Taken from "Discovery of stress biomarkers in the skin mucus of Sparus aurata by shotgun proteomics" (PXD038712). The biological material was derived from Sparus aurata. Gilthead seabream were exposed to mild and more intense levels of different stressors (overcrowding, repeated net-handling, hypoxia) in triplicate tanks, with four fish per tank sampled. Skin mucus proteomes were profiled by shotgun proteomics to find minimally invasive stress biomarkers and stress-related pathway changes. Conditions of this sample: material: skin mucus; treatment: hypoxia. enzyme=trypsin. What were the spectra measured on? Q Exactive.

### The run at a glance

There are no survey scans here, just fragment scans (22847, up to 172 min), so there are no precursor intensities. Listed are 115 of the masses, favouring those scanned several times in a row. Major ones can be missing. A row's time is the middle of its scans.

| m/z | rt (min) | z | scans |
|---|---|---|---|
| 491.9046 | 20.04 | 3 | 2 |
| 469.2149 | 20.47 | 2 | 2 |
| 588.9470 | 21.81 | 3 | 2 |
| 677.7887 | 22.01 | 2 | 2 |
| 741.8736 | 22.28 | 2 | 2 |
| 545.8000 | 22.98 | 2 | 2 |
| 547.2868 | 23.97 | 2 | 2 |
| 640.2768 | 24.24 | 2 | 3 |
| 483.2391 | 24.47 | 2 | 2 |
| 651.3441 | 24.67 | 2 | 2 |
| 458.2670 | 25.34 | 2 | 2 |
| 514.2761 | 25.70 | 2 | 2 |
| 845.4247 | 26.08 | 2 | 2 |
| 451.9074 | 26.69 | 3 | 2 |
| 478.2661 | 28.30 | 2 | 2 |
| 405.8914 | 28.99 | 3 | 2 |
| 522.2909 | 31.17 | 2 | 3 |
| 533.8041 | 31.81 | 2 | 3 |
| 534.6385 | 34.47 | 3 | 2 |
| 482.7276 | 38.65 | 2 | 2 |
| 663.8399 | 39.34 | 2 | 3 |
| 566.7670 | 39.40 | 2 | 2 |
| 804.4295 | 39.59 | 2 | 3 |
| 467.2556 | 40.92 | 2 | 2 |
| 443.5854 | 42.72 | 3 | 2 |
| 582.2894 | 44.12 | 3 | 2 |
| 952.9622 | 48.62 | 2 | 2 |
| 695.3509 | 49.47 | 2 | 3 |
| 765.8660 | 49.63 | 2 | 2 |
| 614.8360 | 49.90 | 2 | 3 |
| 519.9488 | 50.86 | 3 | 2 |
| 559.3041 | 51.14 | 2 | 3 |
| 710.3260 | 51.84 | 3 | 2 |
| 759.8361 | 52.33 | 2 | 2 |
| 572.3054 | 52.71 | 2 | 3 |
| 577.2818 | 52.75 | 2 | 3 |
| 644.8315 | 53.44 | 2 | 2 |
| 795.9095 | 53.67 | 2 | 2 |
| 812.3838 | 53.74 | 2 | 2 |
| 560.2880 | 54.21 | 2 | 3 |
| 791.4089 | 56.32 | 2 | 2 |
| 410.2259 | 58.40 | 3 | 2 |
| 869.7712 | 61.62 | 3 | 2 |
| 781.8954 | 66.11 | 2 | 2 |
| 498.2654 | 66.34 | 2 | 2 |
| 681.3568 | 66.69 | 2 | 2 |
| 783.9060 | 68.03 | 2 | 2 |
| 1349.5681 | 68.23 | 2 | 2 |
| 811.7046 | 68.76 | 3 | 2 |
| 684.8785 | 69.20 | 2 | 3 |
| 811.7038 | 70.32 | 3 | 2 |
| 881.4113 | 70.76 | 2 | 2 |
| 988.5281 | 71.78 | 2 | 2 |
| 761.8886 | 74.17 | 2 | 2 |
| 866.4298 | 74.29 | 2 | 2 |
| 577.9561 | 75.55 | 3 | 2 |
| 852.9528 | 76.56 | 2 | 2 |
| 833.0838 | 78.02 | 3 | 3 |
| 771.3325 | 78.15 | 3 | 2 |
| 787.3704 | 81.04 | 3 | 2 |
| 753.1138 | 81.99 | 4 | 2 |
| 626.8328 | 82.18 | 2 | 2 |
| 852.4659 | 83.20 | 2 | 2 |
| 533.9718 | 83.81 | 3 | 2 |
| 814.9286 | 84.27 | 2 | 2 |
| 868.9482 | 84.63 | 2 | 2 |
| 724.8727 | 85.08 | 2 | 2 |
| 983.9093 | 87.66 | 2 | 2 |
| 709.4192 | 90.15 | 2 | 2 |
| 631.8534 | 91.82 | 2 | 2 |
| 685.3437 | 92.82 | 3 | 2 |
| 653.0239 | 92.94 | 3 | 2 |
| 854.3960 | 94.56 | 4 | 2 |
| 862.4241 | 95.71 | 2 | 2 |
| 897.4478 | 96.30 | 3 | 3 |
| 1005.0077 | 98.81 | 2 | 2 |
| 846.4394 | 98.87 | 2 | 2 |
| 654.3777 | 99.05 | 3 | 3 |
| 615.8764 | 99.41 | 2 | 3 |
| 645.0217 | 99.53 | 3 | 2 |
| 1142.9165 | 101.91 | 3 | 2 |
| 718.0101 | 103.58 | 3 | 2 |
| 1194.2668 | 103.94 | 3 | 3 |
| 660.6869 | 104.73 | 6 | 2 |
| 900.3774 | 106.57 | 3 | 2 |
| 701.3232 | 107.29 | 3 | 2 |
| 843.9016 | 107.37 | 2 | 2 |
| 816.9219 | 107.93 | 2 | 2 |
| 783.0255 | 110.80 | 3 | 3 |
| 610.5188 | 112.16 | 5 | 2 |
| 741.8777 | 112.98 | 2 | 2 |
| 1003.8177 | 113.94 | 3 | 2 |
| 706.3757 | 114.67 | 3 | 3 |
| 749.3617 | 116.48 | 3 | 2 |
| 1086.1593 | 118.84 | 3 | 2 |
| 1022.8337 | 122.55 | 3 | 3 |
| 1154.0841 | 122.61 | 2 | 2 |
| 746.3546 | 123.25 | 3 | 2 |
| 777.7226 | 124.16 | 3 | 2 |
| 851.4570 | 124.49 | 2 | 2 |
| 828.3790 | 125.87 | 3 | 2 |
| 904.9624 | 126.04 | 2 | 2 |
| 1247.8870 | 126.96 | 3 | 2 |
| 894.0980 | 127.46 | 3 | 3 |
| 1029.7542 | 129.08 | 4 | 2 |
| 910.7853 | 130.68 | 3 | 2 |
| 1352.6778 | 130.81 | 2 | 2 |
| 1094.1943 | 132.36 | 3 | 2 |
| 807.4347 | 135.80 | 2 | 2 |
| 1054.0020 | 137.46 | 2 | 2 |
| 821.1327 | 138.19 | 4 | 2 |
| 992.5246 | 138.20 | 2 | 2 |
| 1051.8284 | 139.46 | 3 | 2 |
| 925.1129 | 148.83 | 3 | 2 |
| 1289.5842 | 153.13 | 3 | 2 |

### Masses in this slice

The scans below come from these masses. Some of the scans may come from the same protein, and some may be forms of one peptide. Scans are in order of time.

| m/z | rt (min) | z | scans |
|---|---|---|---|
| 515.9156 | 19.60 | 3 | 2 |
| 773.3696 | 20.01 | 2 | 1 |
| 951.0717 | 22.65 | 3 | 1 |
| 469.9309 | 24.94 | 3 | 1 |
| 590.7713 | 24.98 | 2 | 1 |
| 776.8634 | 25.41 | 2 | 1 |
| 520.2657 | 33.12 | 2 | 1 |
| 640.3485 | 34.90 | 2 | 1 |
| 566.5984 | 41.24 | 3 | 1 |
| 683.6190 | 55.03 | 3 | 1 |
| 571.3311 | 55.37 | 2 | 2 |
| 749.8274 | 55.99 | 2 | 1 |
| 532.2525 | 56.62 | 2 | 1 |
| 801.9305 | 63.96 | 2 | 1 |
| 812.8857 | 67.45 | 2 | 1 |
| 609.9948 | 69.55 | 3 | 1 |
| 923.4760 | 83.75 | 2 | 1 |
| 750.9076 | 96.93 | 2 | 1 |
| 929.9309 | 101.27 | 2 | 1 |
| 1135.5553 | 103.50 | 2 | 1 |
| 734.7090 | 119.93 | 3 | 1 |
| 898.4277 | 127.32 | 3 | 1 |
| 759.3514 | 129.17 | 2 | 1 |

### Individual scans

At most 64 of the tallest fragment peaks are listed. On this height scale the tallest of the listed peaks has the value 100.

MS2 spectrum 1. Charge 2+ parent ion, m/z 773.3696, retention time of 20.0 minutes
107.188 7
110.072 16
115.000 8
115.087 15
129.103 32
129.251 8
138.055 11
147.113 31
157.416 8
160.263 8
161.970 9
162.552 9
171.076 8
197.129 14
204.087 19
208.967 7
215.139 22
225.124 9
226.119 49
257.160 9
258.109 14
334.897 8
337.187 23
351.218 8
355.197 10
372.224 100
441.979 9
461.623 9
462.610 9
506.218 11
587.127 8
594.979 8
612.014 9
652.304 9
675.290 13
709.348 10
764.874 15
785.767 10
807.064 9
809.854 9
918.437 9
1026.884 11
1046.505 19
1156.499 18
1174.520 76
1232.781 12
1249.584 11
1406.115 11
Interpreted peaks: 147.113 y1; 372.224 y3; 918.437 y8; 1046.505 y9; 652.304 y11++; 1174.520 b10; 129.103 y1-H2O; 257.160 y2-H2O; 355.197 y3-NH3; 225.124 b2-H2O; 1156.499 b10-H2O; 215.139 a2
Proposed sequence: ELQEQMSRGDPQK
How sure: 0.90
From: Basic leucine zipper and W2 domains 1a (BZW1, A0A671YW85)

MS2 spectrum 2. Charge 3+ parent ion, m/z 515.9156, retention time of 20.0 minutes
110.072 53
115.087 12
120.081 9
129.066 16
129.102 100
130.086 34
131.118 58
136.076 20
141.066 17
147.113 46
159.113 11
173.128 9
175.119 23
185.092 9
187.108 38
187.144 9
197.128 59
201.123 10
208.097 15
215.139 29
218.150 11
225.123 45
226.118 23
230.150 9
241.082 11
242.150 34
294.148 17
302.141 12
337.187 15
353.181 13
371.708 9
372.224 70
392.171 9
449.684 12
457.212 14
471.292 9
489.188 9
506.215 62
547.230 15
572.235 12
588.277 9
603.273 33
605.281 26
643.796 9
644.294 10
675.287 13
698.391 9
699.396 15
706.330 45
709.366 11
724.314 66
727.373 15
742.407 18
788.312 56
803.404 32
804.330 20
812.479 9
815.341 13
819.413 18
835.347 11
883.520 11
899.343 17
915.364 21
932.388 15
Interpreted peaks: 147.113 y1; 372.224 y3; 588.277 y10++; 129.102 y1-H2O; 130.086 y1-NH3; 643.796 y11-NH3++; 225.123 b2-H2O; 353.181 b3-H2O; 215.139 a2; 644.294 y11-NH3++ iso1
Proposed sequence: ELQEQMSRGDPQK
How sure: 0.90
From: Basic leucine zipper and W2 domains 1a (BZW1, A0A671YW85)

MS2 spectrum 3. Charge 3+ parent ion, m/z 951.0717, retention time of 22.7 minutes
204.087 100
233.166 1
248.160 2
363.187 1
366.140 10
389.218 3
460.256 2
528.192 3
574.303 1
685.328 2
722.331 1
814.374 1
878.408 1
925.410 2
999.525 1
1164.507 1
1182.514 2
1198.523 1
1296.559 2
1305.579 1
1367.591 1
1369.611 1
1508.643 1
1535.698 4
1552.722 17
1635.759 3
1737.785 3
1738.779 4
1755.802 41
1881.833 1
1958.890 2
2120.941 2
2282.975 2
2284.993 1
Interpreted peaks: 248.160 y2; 363.187 y3; 722.331 y7; 1164.507 y11; 389.218 b3; 460.256 b4; 574.303 b5; 1305.579 b12; 685.328 b6-NH3; 814.374 b7-NH3; 233.166 a2; 204.087 ox HexNAc; 366.140 ox HexHexNAc; 528.192 ox Hex2HexNAc; 878.408 Y1++; 1552.722 Y0; 1755.802 Y1; 1958.890 Y2; 2120.941 Y3; 2282.975 Y4
Proposed sequence: LFQANQEGSTN(HexNAc4Hex3)DTK
How sure: 0.90
From: Uncharacterized protein (A0A671UBK6)

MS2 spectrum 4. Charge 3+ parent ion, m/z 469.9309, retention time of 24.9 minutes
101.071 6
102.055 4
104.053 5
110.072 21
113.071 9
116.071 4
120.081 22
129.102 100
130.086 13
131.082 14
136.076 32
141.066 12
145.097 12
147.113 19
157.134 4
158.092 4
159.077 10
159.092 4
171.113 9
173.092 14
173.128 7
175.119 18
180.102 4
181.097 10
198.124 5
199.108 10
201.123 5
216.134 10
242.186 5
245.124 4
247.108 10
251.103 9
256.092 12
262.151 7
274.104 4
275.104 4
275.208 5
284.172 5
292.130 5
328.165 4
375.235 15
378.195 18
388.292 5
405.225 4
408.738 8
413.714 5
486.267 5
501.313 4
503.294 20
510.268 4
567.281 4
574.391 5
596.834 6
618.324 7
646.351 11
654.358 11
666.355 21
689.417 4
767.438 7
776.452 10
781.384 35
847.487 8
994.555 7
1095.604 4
Interpreted peaks: 147.113 y1; 275.208 y2; 388.292 y3; 574.391 y5; 689.417 y6; 776.452 y7; 847.487 y8; 994.555 y9; 1095.604 y10; 596.834 y11++; 216.134 b2; 129.102 y1-H2O; 130.086 y1-NH3; 198.124 b2-H2O; 199.108 b2-NH3; 120.081 immonium F
Proposed sequence: SKPTFASDSVLKK
How sure: 0.99
From: Ubiquitin carboxyl-terminal hydrolase (UCHL1, A0A671YXK2)

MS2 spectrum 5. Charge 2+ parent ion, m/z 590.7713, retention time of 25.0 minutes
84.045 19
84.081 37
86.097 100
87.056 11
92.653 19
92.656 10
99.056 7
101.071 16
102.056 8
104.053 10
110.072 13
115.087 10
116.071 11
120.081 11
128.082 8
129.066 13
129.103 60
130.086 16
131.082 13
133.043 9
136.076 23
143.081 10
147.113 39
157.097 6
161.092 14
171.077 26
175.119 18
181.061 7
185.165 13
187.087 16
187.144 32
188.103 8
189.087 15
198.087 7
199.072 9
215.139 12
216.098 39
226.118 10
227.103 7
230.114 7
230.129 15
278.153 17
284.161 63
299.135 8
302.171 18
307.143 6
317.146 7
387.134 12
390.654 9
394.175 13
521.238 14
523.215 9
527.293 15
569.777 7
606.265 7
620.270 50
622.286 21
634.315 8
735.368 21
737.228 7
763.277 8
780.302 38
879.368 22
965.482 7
Interpreted peaks: 147.113 y1; 394.175 y3; 523.215 y4; 620.270 y5; 780.302 y6; 390.654 y6++; 879.368 y7; 189.087 b2; 302.171 b3; 129.103 y1-H2O; 130.086 y1-NH3; 763.277 y6-NH3; 171.077 b2-H2O; 284.161 b3-H2O; 161.092 a2; 387.134 int(C(cam)PE); 84.045 immonium E-H2O; 84.081 immonium K-NH3; 86.097 immonium L/I; 102.056 immonium E; 133.043 immonium C(cam)
Proposed sequence: STLVC(cam)PEC(cam)SK
How sure: 0.99
From: Ubiquitin carboxyl-terminal hydrolase 4 (usp4, A0A671VQB3)
Looks chimeric with: TNTQLTNEMK [z=2] - 216.098 b2; 278.153 y2; 317.146 b3; 521.238 y4; 622.286 y5; 735.368 y6

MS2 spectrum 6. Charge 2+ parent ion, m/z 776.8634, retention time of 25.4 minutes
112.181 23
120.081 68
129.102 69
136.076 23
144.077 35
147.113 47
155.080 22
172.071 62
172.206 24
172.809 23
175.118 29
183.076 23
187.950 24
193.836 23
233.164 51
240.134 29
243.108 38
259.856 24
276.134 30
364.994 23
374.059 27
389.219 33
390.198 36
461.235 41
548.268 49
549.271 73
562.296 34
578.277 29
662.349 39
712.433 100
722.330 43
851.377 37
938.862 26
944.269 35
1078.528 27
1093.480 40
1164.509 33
Interpreted peaks: 147.113 y1; 578.277 y5; 722.330 y7; 851.377 y8; 1093.480 y10; 1164.509 y11; 389.219 b3; 129.102 y1-H2O; 233.164 a2; 120.081 immonium F
Proposed sequence: LFQANQEGSTNDTK
How sure: 0.90
From: Uncharacterized protein (A0A671UBK6)

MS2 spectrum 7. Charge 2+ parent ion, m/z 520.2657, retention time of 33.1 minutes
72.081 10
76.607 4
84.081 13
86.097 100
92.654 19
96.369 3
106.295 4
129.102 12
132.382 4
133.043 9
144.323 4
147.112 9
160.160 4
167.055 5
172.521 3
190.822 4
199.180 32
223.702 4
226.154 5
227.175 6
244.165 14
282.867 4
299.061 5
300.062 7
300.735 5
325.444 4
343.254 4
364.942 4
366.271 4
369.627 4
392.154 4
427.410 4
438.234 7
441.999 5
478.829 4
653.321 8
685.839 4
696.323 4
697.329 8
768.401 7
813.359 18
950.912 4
Interpreted peaks: 147.112 y1; 438.234 y4; 653.321 y6; 813.359 y7; 227.175 b2; 129.102 y1-H2O; 199.180 a2; 84.081 immonium K-NH3; 86.097 immonium L/I; 133.043 immonium C(cam)
Proposed sequence: ILC(cam)TNSGFK
How sure: 0.99
From: Galectin (LOC115597236, A0A671TPT3)

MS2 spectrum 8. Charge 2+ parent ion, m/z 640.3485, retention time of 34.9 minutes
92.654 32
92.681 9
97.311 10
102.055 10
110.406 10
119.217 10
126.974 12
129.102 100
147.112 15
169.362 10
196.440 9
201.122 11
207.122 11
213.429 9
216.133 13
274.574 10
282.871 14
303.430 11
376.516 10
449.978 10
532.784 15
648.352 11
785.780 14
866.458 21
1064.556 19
Against scan 4, the neutral mass is about 128.09 Da lighter. Recurring here: scan 4's b2 and y1. Moved by the same mass, divided by the ion's charge: scan 4's y7 to 648.352 (y6 here), y9 to 866.458 (y8 here), y11++ to 532.784 (y10++ here).
Interpreted peaks: 147.112 y1; 648.352 y6; 866.458 y8; 1064.556 y10; 532.784 y10++; 216.133 b2; 129.102 y1-H2O
Proposed sequence: SKPTFASDSVLK
How sure: 0.90
From: Ubiquitin carboxyl-terminal hydrolase (UCHL1, A0A671YXK2)

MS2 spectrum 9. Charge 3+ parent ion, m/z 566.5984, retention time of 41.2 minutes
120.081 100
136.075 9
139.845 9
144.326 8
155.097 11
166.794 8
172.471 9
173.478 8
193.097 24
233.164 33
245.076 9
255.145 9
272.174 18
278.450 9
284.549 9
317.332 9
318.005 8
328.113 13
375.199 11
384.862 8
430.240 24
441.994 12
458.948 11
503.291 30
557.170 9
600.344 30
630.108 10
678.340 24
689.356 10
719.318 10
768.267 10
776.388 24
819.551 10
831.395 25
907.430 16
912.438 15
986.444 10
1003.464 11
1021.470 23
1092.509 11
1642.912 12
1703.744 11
Interpreted peaks: 503.291 y4; 689.356 y6; 776.388 y7; 907.430 y8; 1021.470 y9; 1092.509 y10; 719.318 y13++; 1003.464 y9-H2O; 233.164 a2; 120.081 immonium F
Proposed sequence: FLDETANMSADERAK
How sure: 0.99
From: Ubiquitin carboxyl-terminal hydrolase (UCHL1, A0A671YXK2)

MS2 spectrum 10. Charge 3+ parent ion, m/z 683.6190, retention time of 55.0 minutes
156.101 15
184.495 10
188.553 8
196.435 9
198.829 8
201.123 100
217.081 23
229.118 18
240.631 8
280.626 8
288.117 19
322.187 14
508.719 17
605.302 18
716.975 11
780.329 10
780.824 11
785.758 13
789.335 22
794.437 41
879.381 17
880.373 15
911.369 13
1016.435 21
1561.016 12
Interpreted peaks: 322.187 y2; 605.302 y5; 879.381 y7; 1016.435 y8; 508.719 y8++; 229.118 b2; 201.123 a2; 288.117 int(ETG)
Proposed sequence: DIDEC(cam)ETGIHNC(cam)GPEFR
How sure: 0.90
From: Fibulin-1 (FBLN1, A0A671YYH7)

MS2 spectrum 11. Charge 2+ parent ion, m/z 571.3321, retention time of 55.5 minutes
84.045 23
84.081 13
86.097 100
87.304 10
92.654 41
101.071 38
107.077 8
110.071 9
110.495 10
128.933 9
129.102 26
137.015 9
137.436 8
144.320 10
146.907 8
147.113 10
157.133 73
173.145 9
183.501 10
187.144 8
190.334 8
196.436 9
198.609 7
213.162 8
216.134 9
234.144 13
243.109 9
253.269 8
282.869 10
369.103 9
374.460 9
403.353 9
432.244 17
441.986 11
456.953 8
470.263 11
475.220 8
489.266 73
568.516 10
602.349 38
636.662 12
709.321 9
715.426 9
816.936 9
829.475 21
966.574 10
Interpreted peaks: 147.113 y1; 234.144 y2; 432.244 y4; 489.266 y5; 602.349 y6; 829.475 y8; 129.102 y1-H2O; 216.134 y2-H2O; 470.263 y9-H2O++; 157.133 a2; 243.109 int(QN); 84.045 immonium Q-NH3; 84.081 immonium K-NH3; 86.097 immonium L/I; 101.071 immonium Q
Proposed sequence: AIQNLLGPTSK
How sure: 0.99
From: Coronin (CORO7, A0A671Y994)

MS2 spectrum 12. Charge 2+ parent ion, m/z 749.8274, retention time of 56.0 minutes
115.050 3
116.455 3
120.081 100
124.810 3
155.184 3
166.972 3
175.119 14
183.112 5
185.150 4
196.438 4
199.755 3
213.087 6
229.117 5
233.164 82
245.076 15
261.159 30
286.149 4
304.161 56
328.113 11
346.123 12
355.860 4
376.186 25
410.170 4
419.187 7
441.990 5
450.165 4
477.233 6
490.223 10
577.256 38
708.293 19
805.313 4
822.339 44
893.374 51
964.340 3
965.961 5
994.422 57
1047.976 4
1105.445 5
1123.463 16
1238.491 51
Compared with scan 9, this peptide measures about 199.13 Da lighter. Shifted by that mass: that scan's y4 to 304.161 (y2 here), y6 to 490.223 (y4 here), y7 to 577.256 (y5 here), y8 to 708.293 (y6 here), y9 to 822.339 (y7 here).
Interpreted peaks: 175.119 y1; 304.161 y2; 419.187 y3; 490.223 y4; 577.256 y5; 708.293 y6; 822.339 y7; 893.374 y8; 994.422 y9; 1123.463 y10; 1238.491 y11; 261.159 b2; 376.186 b3; 286.149 y2-H2O; 805.313 y7-NH3; 1105.445 y10-H2O; 233.164 a2; 229.117 int(LD); 245.076 int(DE); 328.113 int(DET-H2O); 346.123 int(DET); 120.081 immonium F
Proposed sequence: FLDETANMSADER
How sure: 0.99
From: Ubiquitin carboxyl-terminal hydrolase (UCHL1, A0A671YXK2)

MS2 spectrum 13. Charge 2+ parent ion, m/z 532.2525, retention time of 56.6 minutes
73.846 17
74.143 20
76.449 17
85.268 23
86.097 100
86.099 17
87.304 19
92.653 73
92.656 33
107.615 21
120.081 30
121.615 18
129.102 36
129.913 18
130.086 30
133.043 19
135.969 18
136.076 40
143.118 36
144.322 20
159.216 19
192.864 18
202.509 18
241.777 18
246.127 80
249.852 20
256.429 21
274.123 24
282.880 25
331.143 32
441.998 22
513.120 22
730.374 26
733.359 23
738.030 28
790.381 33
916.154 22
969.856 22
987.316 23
Interpreted peaks: 733.359 y6; 790.381 y7; 274.123 b2; 331.143 b3; 133.043 a1; 246.127 a2; 86.097 immonium L/I
Proposed sequence: C(cam)LGVGESWR
How sure: 0.90
From: Ubiquitin carboxyl-terminal hydrolase (UCHL1, A0A671YXK2)

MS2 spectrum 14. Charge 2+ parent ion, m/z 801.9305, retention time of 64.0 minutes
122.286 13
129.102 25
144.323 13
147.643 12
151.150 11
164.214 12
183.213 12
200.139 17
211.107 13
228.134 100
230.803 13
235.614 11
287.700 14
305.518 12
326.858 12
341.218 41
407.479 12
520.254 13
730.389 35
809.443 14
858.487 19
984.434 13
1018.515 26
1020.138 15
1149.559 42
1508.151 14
Interpreted peaks: 520.254 y4; 730.389 y6; 858.487 y7; 1018.515 y8; 1149.559 y9; 228.134 b2; 341.218 b3; 129.102 y1-H2O; 211.107 b2-NH3; 200.139 a2
Proposed sequence: LNIIMC(cam)KPIVC(cam)NK
How sure: 0.99
From: Uncharacterized protein (A0A671UBK6)

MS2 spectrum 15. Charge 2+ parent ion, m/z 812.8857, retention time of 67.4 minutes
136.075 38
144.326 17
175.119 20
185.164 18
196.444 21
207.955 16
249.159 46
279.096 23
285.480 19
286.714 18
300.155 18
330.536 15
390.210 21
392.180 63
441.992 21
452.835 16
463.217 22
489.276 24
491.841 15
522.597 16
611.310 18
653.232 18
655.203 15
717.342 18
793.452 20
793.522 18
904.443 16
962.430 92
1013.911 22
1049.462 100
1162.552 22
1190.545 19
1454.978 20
Interpreted peaks: 175.119 y1; 390.210 y3; 489.276 y4; 962.430 y8; 1049.462 y9; 1162.552 y10; 392.180 b3; 463.217 b4; 249.159 a2; 279.096 int(YD); 300.155 int(DAL); 136.075 immonium Y
Proposed sequence: LYDALSPTC(cam)DVTNR
How sure: 0.99
From: Cleavage and polyadenylation specificity factor subunit 3 (CPSF3, A0A671UCW0)

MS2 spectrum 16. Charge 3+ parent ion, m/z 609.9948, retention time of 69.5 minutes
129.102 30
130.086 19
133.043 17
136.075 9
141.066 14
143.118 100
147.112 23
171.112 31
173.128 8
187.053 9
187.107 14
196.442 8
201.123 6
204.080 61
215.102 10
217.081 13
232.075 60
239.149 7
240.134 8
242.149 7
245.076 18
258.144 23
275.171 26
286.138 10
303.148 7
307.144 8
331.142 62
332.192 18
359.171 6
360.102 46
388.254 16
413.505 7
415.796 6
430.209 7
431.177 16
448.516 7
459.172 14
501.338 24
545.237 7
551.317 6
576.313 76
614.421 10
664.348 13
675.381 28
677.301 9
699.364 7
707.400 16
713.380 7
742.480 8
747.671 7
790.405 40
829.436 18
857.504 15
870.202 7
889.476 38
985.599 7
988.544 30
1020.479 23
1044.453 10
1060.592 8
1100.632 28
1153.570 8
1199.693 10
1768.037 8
Interpreted peaks: 147.112 y1; 275.171 y2; 388.254 y3; 501.338 y4; 614.421 y5; 742.480 y6; 857.504 y7; 985.599 y8; 1100.632 y9; 1199.693 y10; 707.400 y12++; 829.436 y14++; 171.112 b2; 286.138 b3; 129.102 y1-H2O; 130.086 y1-NH3; 143.118 a2; 258.144 a3; 360.102 int(DED); 459.172 int(VDED)
Proposed sequence: AVDEDVVDKDQILLQK
How sure: 0.99
From: Zgc:63587 (zgc:63587, A0A671TJX2)
Looks chimeric with: C(cam)AVVDVPFGGAK [z=2] - 232.075 b2; 331.142 b3; 332.192 y4; 430.209 b4; 545.237 b5; 576.313 y6; 675.381 y7; 790.405 y8; 889.476 y9; 988.544 y10

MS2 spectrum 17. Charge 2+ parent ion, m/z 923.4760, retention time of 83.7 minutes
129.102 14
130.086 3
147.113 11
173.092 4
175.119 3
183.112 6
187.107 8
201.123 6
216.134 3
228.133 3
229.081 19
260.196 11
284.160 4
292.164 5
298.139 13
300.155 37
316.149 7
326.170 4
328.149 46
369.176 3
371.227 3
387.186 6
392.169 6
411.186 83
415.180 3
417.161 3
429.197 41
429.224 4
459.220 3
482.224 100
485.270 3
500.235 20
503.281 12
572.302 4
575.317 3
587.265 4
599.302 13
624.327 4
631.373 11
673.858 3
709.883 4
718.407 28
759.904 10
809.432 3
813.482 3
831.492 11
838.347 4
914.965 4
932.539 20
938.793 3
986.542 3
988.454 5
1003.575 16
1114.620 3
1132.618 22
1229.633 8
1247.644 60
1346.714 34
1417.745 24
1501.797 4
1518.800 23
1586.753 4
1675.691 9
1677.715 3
Interpreted peaks: 147.113 y1; 260.196 y2; 503.281 y4; 631.373 y5; 718.407 y6; 831.492 y7; 932.539 y8; 1003.575 y9; 1132.618 y10; 1247.644 y11; 624.327 y11++; 1346.714 y12; 673.858 y12++; 1417.745 y13; 1518.800 y14; 759.904 y14++; 809.432 y15++; 229.081 b2; 328.149 b3; 429.197 b4; 500.235 b5; 599.302 b6; 1586.753 b15; 129.102 y1-H2O; 130.086 y1-NH3; 371.227 y3-H2O; 485.270 y4-H2O; 813.482 y7-H2O; 986.542 y9-NH3; 1229.633 y11-H2O; 411.186 b4-H2O; 482.224 b5-H2O; 300.155 a3; 914.965 precursor-NH3++; 173.092 int(TA); 183.112 int(VT-H2O); 201.123 int(VT); 216.134 int(SK); 298.139 int(DVT-H2O); 316.149 int(DVT); 387.186 int(DVTA); 415.180 int(AVDE); 417.161 int(DEAT); 459.220 int(SKNE)
Proposed sequence: (ac)-ADVTAVDEATLSKNELK
How sure: 0.99
From: Lysine--tRNA ligase (KARS1, A0A671XL88)

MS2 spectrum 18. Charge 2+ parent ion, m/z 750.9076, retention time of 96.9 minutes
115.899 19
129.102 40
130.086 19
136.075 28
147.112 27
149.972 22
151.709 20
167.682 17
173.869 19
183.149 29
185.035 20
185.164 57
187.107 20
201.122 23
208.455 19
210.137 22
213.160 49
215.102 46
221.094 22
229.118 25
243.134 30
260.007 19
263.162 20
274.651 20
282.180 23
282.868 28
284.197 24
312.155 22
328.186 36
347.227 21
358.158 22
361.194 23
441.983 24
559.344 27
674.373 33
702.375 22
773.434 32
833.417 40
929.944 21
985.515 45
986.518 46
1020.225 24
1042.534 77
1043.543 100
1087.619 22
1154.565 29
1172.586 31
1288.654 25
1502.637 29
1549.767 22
Interpreted peaks: 147.112 y1; 702.375 y7; 833.417 y8; 1043.543 y10; 1288.654 y13; 213.160 b2; 284.197 b3; 129.102 y1-H2O; 130.086 y1-NH3; 201.122 y2-NH3; 185.164 a2
Proposed sequence: VLASSPIMEALGNAK
How sure: 0.90
From: Myosin VAb (LOC115586439, A0A671VJL4)
Looks chimeric with: VDIEGPDVDIEGLK [z=2] - 215.102 b2; 328.186 b3; 559.344 y5; 674.373 y6; 773.434 y7; 985.515 y9; 1042.534 y10

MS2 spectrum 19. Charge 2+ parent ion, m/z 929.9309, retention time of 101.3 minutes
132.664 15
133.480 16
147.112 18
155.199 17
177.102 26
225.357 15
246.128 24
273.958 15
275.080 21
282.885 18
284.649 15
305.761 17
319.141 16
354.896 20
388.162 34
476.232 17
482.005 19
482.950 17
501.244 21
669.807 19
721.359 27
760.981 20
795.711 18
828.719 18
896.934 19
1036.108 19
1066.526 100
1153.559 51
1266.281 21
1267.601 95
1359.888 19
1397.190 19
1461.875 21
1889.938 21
Interpreted peaks: 721.359 y6; 1066.526 y9; 1153.559 y10; 1267.601 y11; 319.141 b3; 476.232 y8-H2O++; 177.102 a2; 388.162 int(NC(cam)I)
Proposed sequence: GFNC(cam)INSPTFAEQFAR
How sure: 0.90
From: SKI2 subunit of superkiller complex (SKIC2, A0A671WY58)

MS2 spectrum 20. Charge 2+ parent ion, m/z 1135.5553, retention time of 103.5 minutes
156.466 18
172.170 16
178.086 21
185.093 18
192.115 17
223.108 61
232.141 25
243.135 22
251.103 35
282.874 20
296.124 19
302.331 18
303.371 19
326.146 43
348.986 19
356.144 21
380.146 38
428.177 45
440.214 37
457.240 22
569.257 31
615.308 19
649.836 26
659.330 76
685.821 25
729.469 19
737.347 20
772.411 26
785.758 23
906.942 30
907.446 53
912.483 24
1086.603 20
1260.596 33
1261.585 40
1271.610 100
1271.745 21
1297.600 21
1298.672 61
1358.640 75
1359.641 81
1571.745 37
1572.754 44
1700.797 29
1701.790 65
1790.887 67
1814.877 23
Interpreted peaks: 232.141 y2; 659.330 y6; 772.411 y7; 1271.610 y12; 1358.640 y13; 1571.745 y15; 1700.797 y16; 907.446 y17++; 457.240 b5; 912.483 b9; 326.146 b4-H2O; 440.214 b5-NH3; 1359.641 y13 iso1; 1572.754 y15 iso1
Proposed sequence: NGTAILENVSPEGSELPGC(cam)LGR
How sure: 0.90
From: N-acylglucosamine 2-epimerase (RENBP, A0A671Y073)

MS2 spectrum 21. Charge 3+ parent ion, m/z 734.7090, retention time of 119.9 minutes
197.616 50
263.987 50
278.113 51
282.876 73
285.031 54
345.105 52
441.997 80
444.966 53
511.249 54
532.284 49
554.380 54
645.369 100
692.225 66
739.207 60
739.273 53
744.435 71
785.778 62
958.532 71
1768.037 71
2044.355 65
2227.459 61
Interpreted peaks: 532.284 y5; 645.369 y6; 744.435 y7; 958.532 y9; 278.113 b2; 511.249 int(PGDQL)
Proposed sequence: YNNLQPGDQLTDVVLNVSGR
How sure: 0.90
From: Lysine--tRNA ligase (KARS1, A0A671XL88)

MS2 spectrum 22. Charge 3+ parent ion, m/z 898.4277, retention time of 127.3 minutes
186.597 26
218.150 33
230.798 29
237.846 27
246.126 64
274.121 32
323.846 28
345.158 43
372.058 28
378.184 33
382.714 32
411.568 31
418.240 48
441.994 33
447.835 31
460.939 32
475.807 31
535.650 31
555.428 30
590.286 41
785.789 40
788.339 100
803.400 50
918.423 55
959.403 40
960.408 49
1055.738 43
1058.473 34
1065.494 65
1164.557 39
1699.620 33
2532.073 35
Interpreted peaks: no ion series assigned
Proposed sequence: no reliable match

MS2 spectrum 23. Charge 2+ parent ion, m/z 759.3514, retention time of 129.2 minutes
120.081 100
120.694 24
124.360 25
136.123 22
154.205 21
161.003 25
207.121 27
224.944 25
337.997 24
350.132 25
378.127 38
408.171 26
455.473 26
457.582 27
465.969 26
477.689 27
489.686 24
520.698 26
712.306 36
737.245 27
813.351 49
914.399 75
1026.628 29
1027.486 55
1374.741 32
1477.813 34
Interpreted peaks: 712.306 y6; 813.351 y7; 914.399 y8; 1027.486 y9; 378.127 b3; 350.132 a3; 120.081 immonium F
Proposed sequence: DDFLITTGFDSMR
How sure: 0.90
From: Coronin (CORO7, A0A671Y994)

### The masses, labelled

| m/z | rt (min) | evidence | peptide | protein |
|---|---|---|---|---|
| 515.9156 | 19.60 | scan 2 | ELQEQMSRGDPQK | BZW1 |
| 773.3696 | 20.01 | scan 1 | ELQEQMSRGDPQK | BZW1 |
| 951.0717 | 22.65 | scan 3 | LFQANQEGSTN(HexNAc4Hex3)DTK | Uncharacterized protein (A0A671UBK6) |
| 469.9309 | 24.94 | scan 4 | SKPTFASDSVLKK | UCHL1 |
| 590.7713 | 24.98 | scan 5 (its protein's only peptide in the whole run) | STLVC(cam)PEC(cam)SK | usp4 (rests on one peptide) |
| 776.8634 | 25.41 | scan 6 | LFQANQEGSTNDTK | Uncharacterized protein (A0A671UBK6) |
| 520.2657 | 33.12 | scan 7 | ILC(cam)TNSGFK | Galectin (A0A671TPT3) |
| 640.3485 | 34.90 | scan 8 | SKPTFASDSVLK | UCHL1 |
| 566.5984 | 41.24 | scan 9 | FLDETANMSADERAK | UCHL1 |
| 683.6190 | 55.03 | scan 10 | DIDEC(cam)ETGIHNC(cam)GPEFR | FBLN1 |
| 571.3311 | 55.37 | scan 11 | AIQNLLGPTSK | CORO7 |
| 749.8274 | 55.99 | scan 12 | FLDETANMSADER | UCHL1 |
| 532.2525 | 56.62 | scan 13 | C(cam)LGVGESWR | UCHL1 |
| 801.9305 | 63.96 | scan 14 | LNIIMC(cam)KPIVC(cam)NK | Uncharacterized protein (A0A671UBK6) |
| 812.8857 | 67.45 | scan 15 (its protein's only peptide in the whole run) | LYDALSPTC(cam)DVTNR | CPSF3 (rests on one peptide) |
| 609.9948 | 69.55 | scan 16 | AVDEDVVDKDQILLQK | Zgc:63587 (A0A671TJX2) |
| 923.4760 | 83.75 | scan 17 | (ac)-ADVTAVDEATLSKNELK | KARS1 |
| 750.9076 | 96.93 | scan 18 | VLASSPIMEALGNAK | Myosin VAb (A0A671VJL4) |
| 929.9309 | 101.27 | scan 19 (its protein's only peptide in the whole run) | GFNC(cam)INSPTFAEQFAR | SKIC2 (rests on one peptide) |
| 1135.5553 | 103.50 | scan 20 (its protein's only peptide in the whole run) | NGTAILENVSPEGSELPGC(cam)LGR | RENBP (rests on one peptide) |
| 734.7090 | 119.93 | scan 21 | YNNLQPGDQLTDVVLNVSGR | KARS1 |
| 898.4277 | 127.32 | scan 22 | not assigned | - |
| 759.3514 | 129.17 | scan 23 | DDFLITTGFDSMR | CORO7 |

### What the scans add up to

- Scans 3, 6 and 14: 2 peptides of Uncharacterized protein (A0A671UBK6). These scans cover residues 438-451 and 830-842 of its 1041 residues.
- Scans 4, 8, 9, 12 and 13: 5 peptides of Ubiquitin carboxyl-terminal hydrolase (UCHL1, A0A671YXK2). These scans cover residues 19-27 and 101-128 of its 220 residues.
- Scans 11 and 23: 2 peptides of Coronin (CORO7, A0A671Y994). These scans cover residues 226-238 and 466-476 of its 930 residues.
- Scans 17 and 21: 2 peptides of Lysine--tRNA ligase (KARS1, A0A671XL88). These scans cover residues 2-18 and 100-119 of its 577 residues.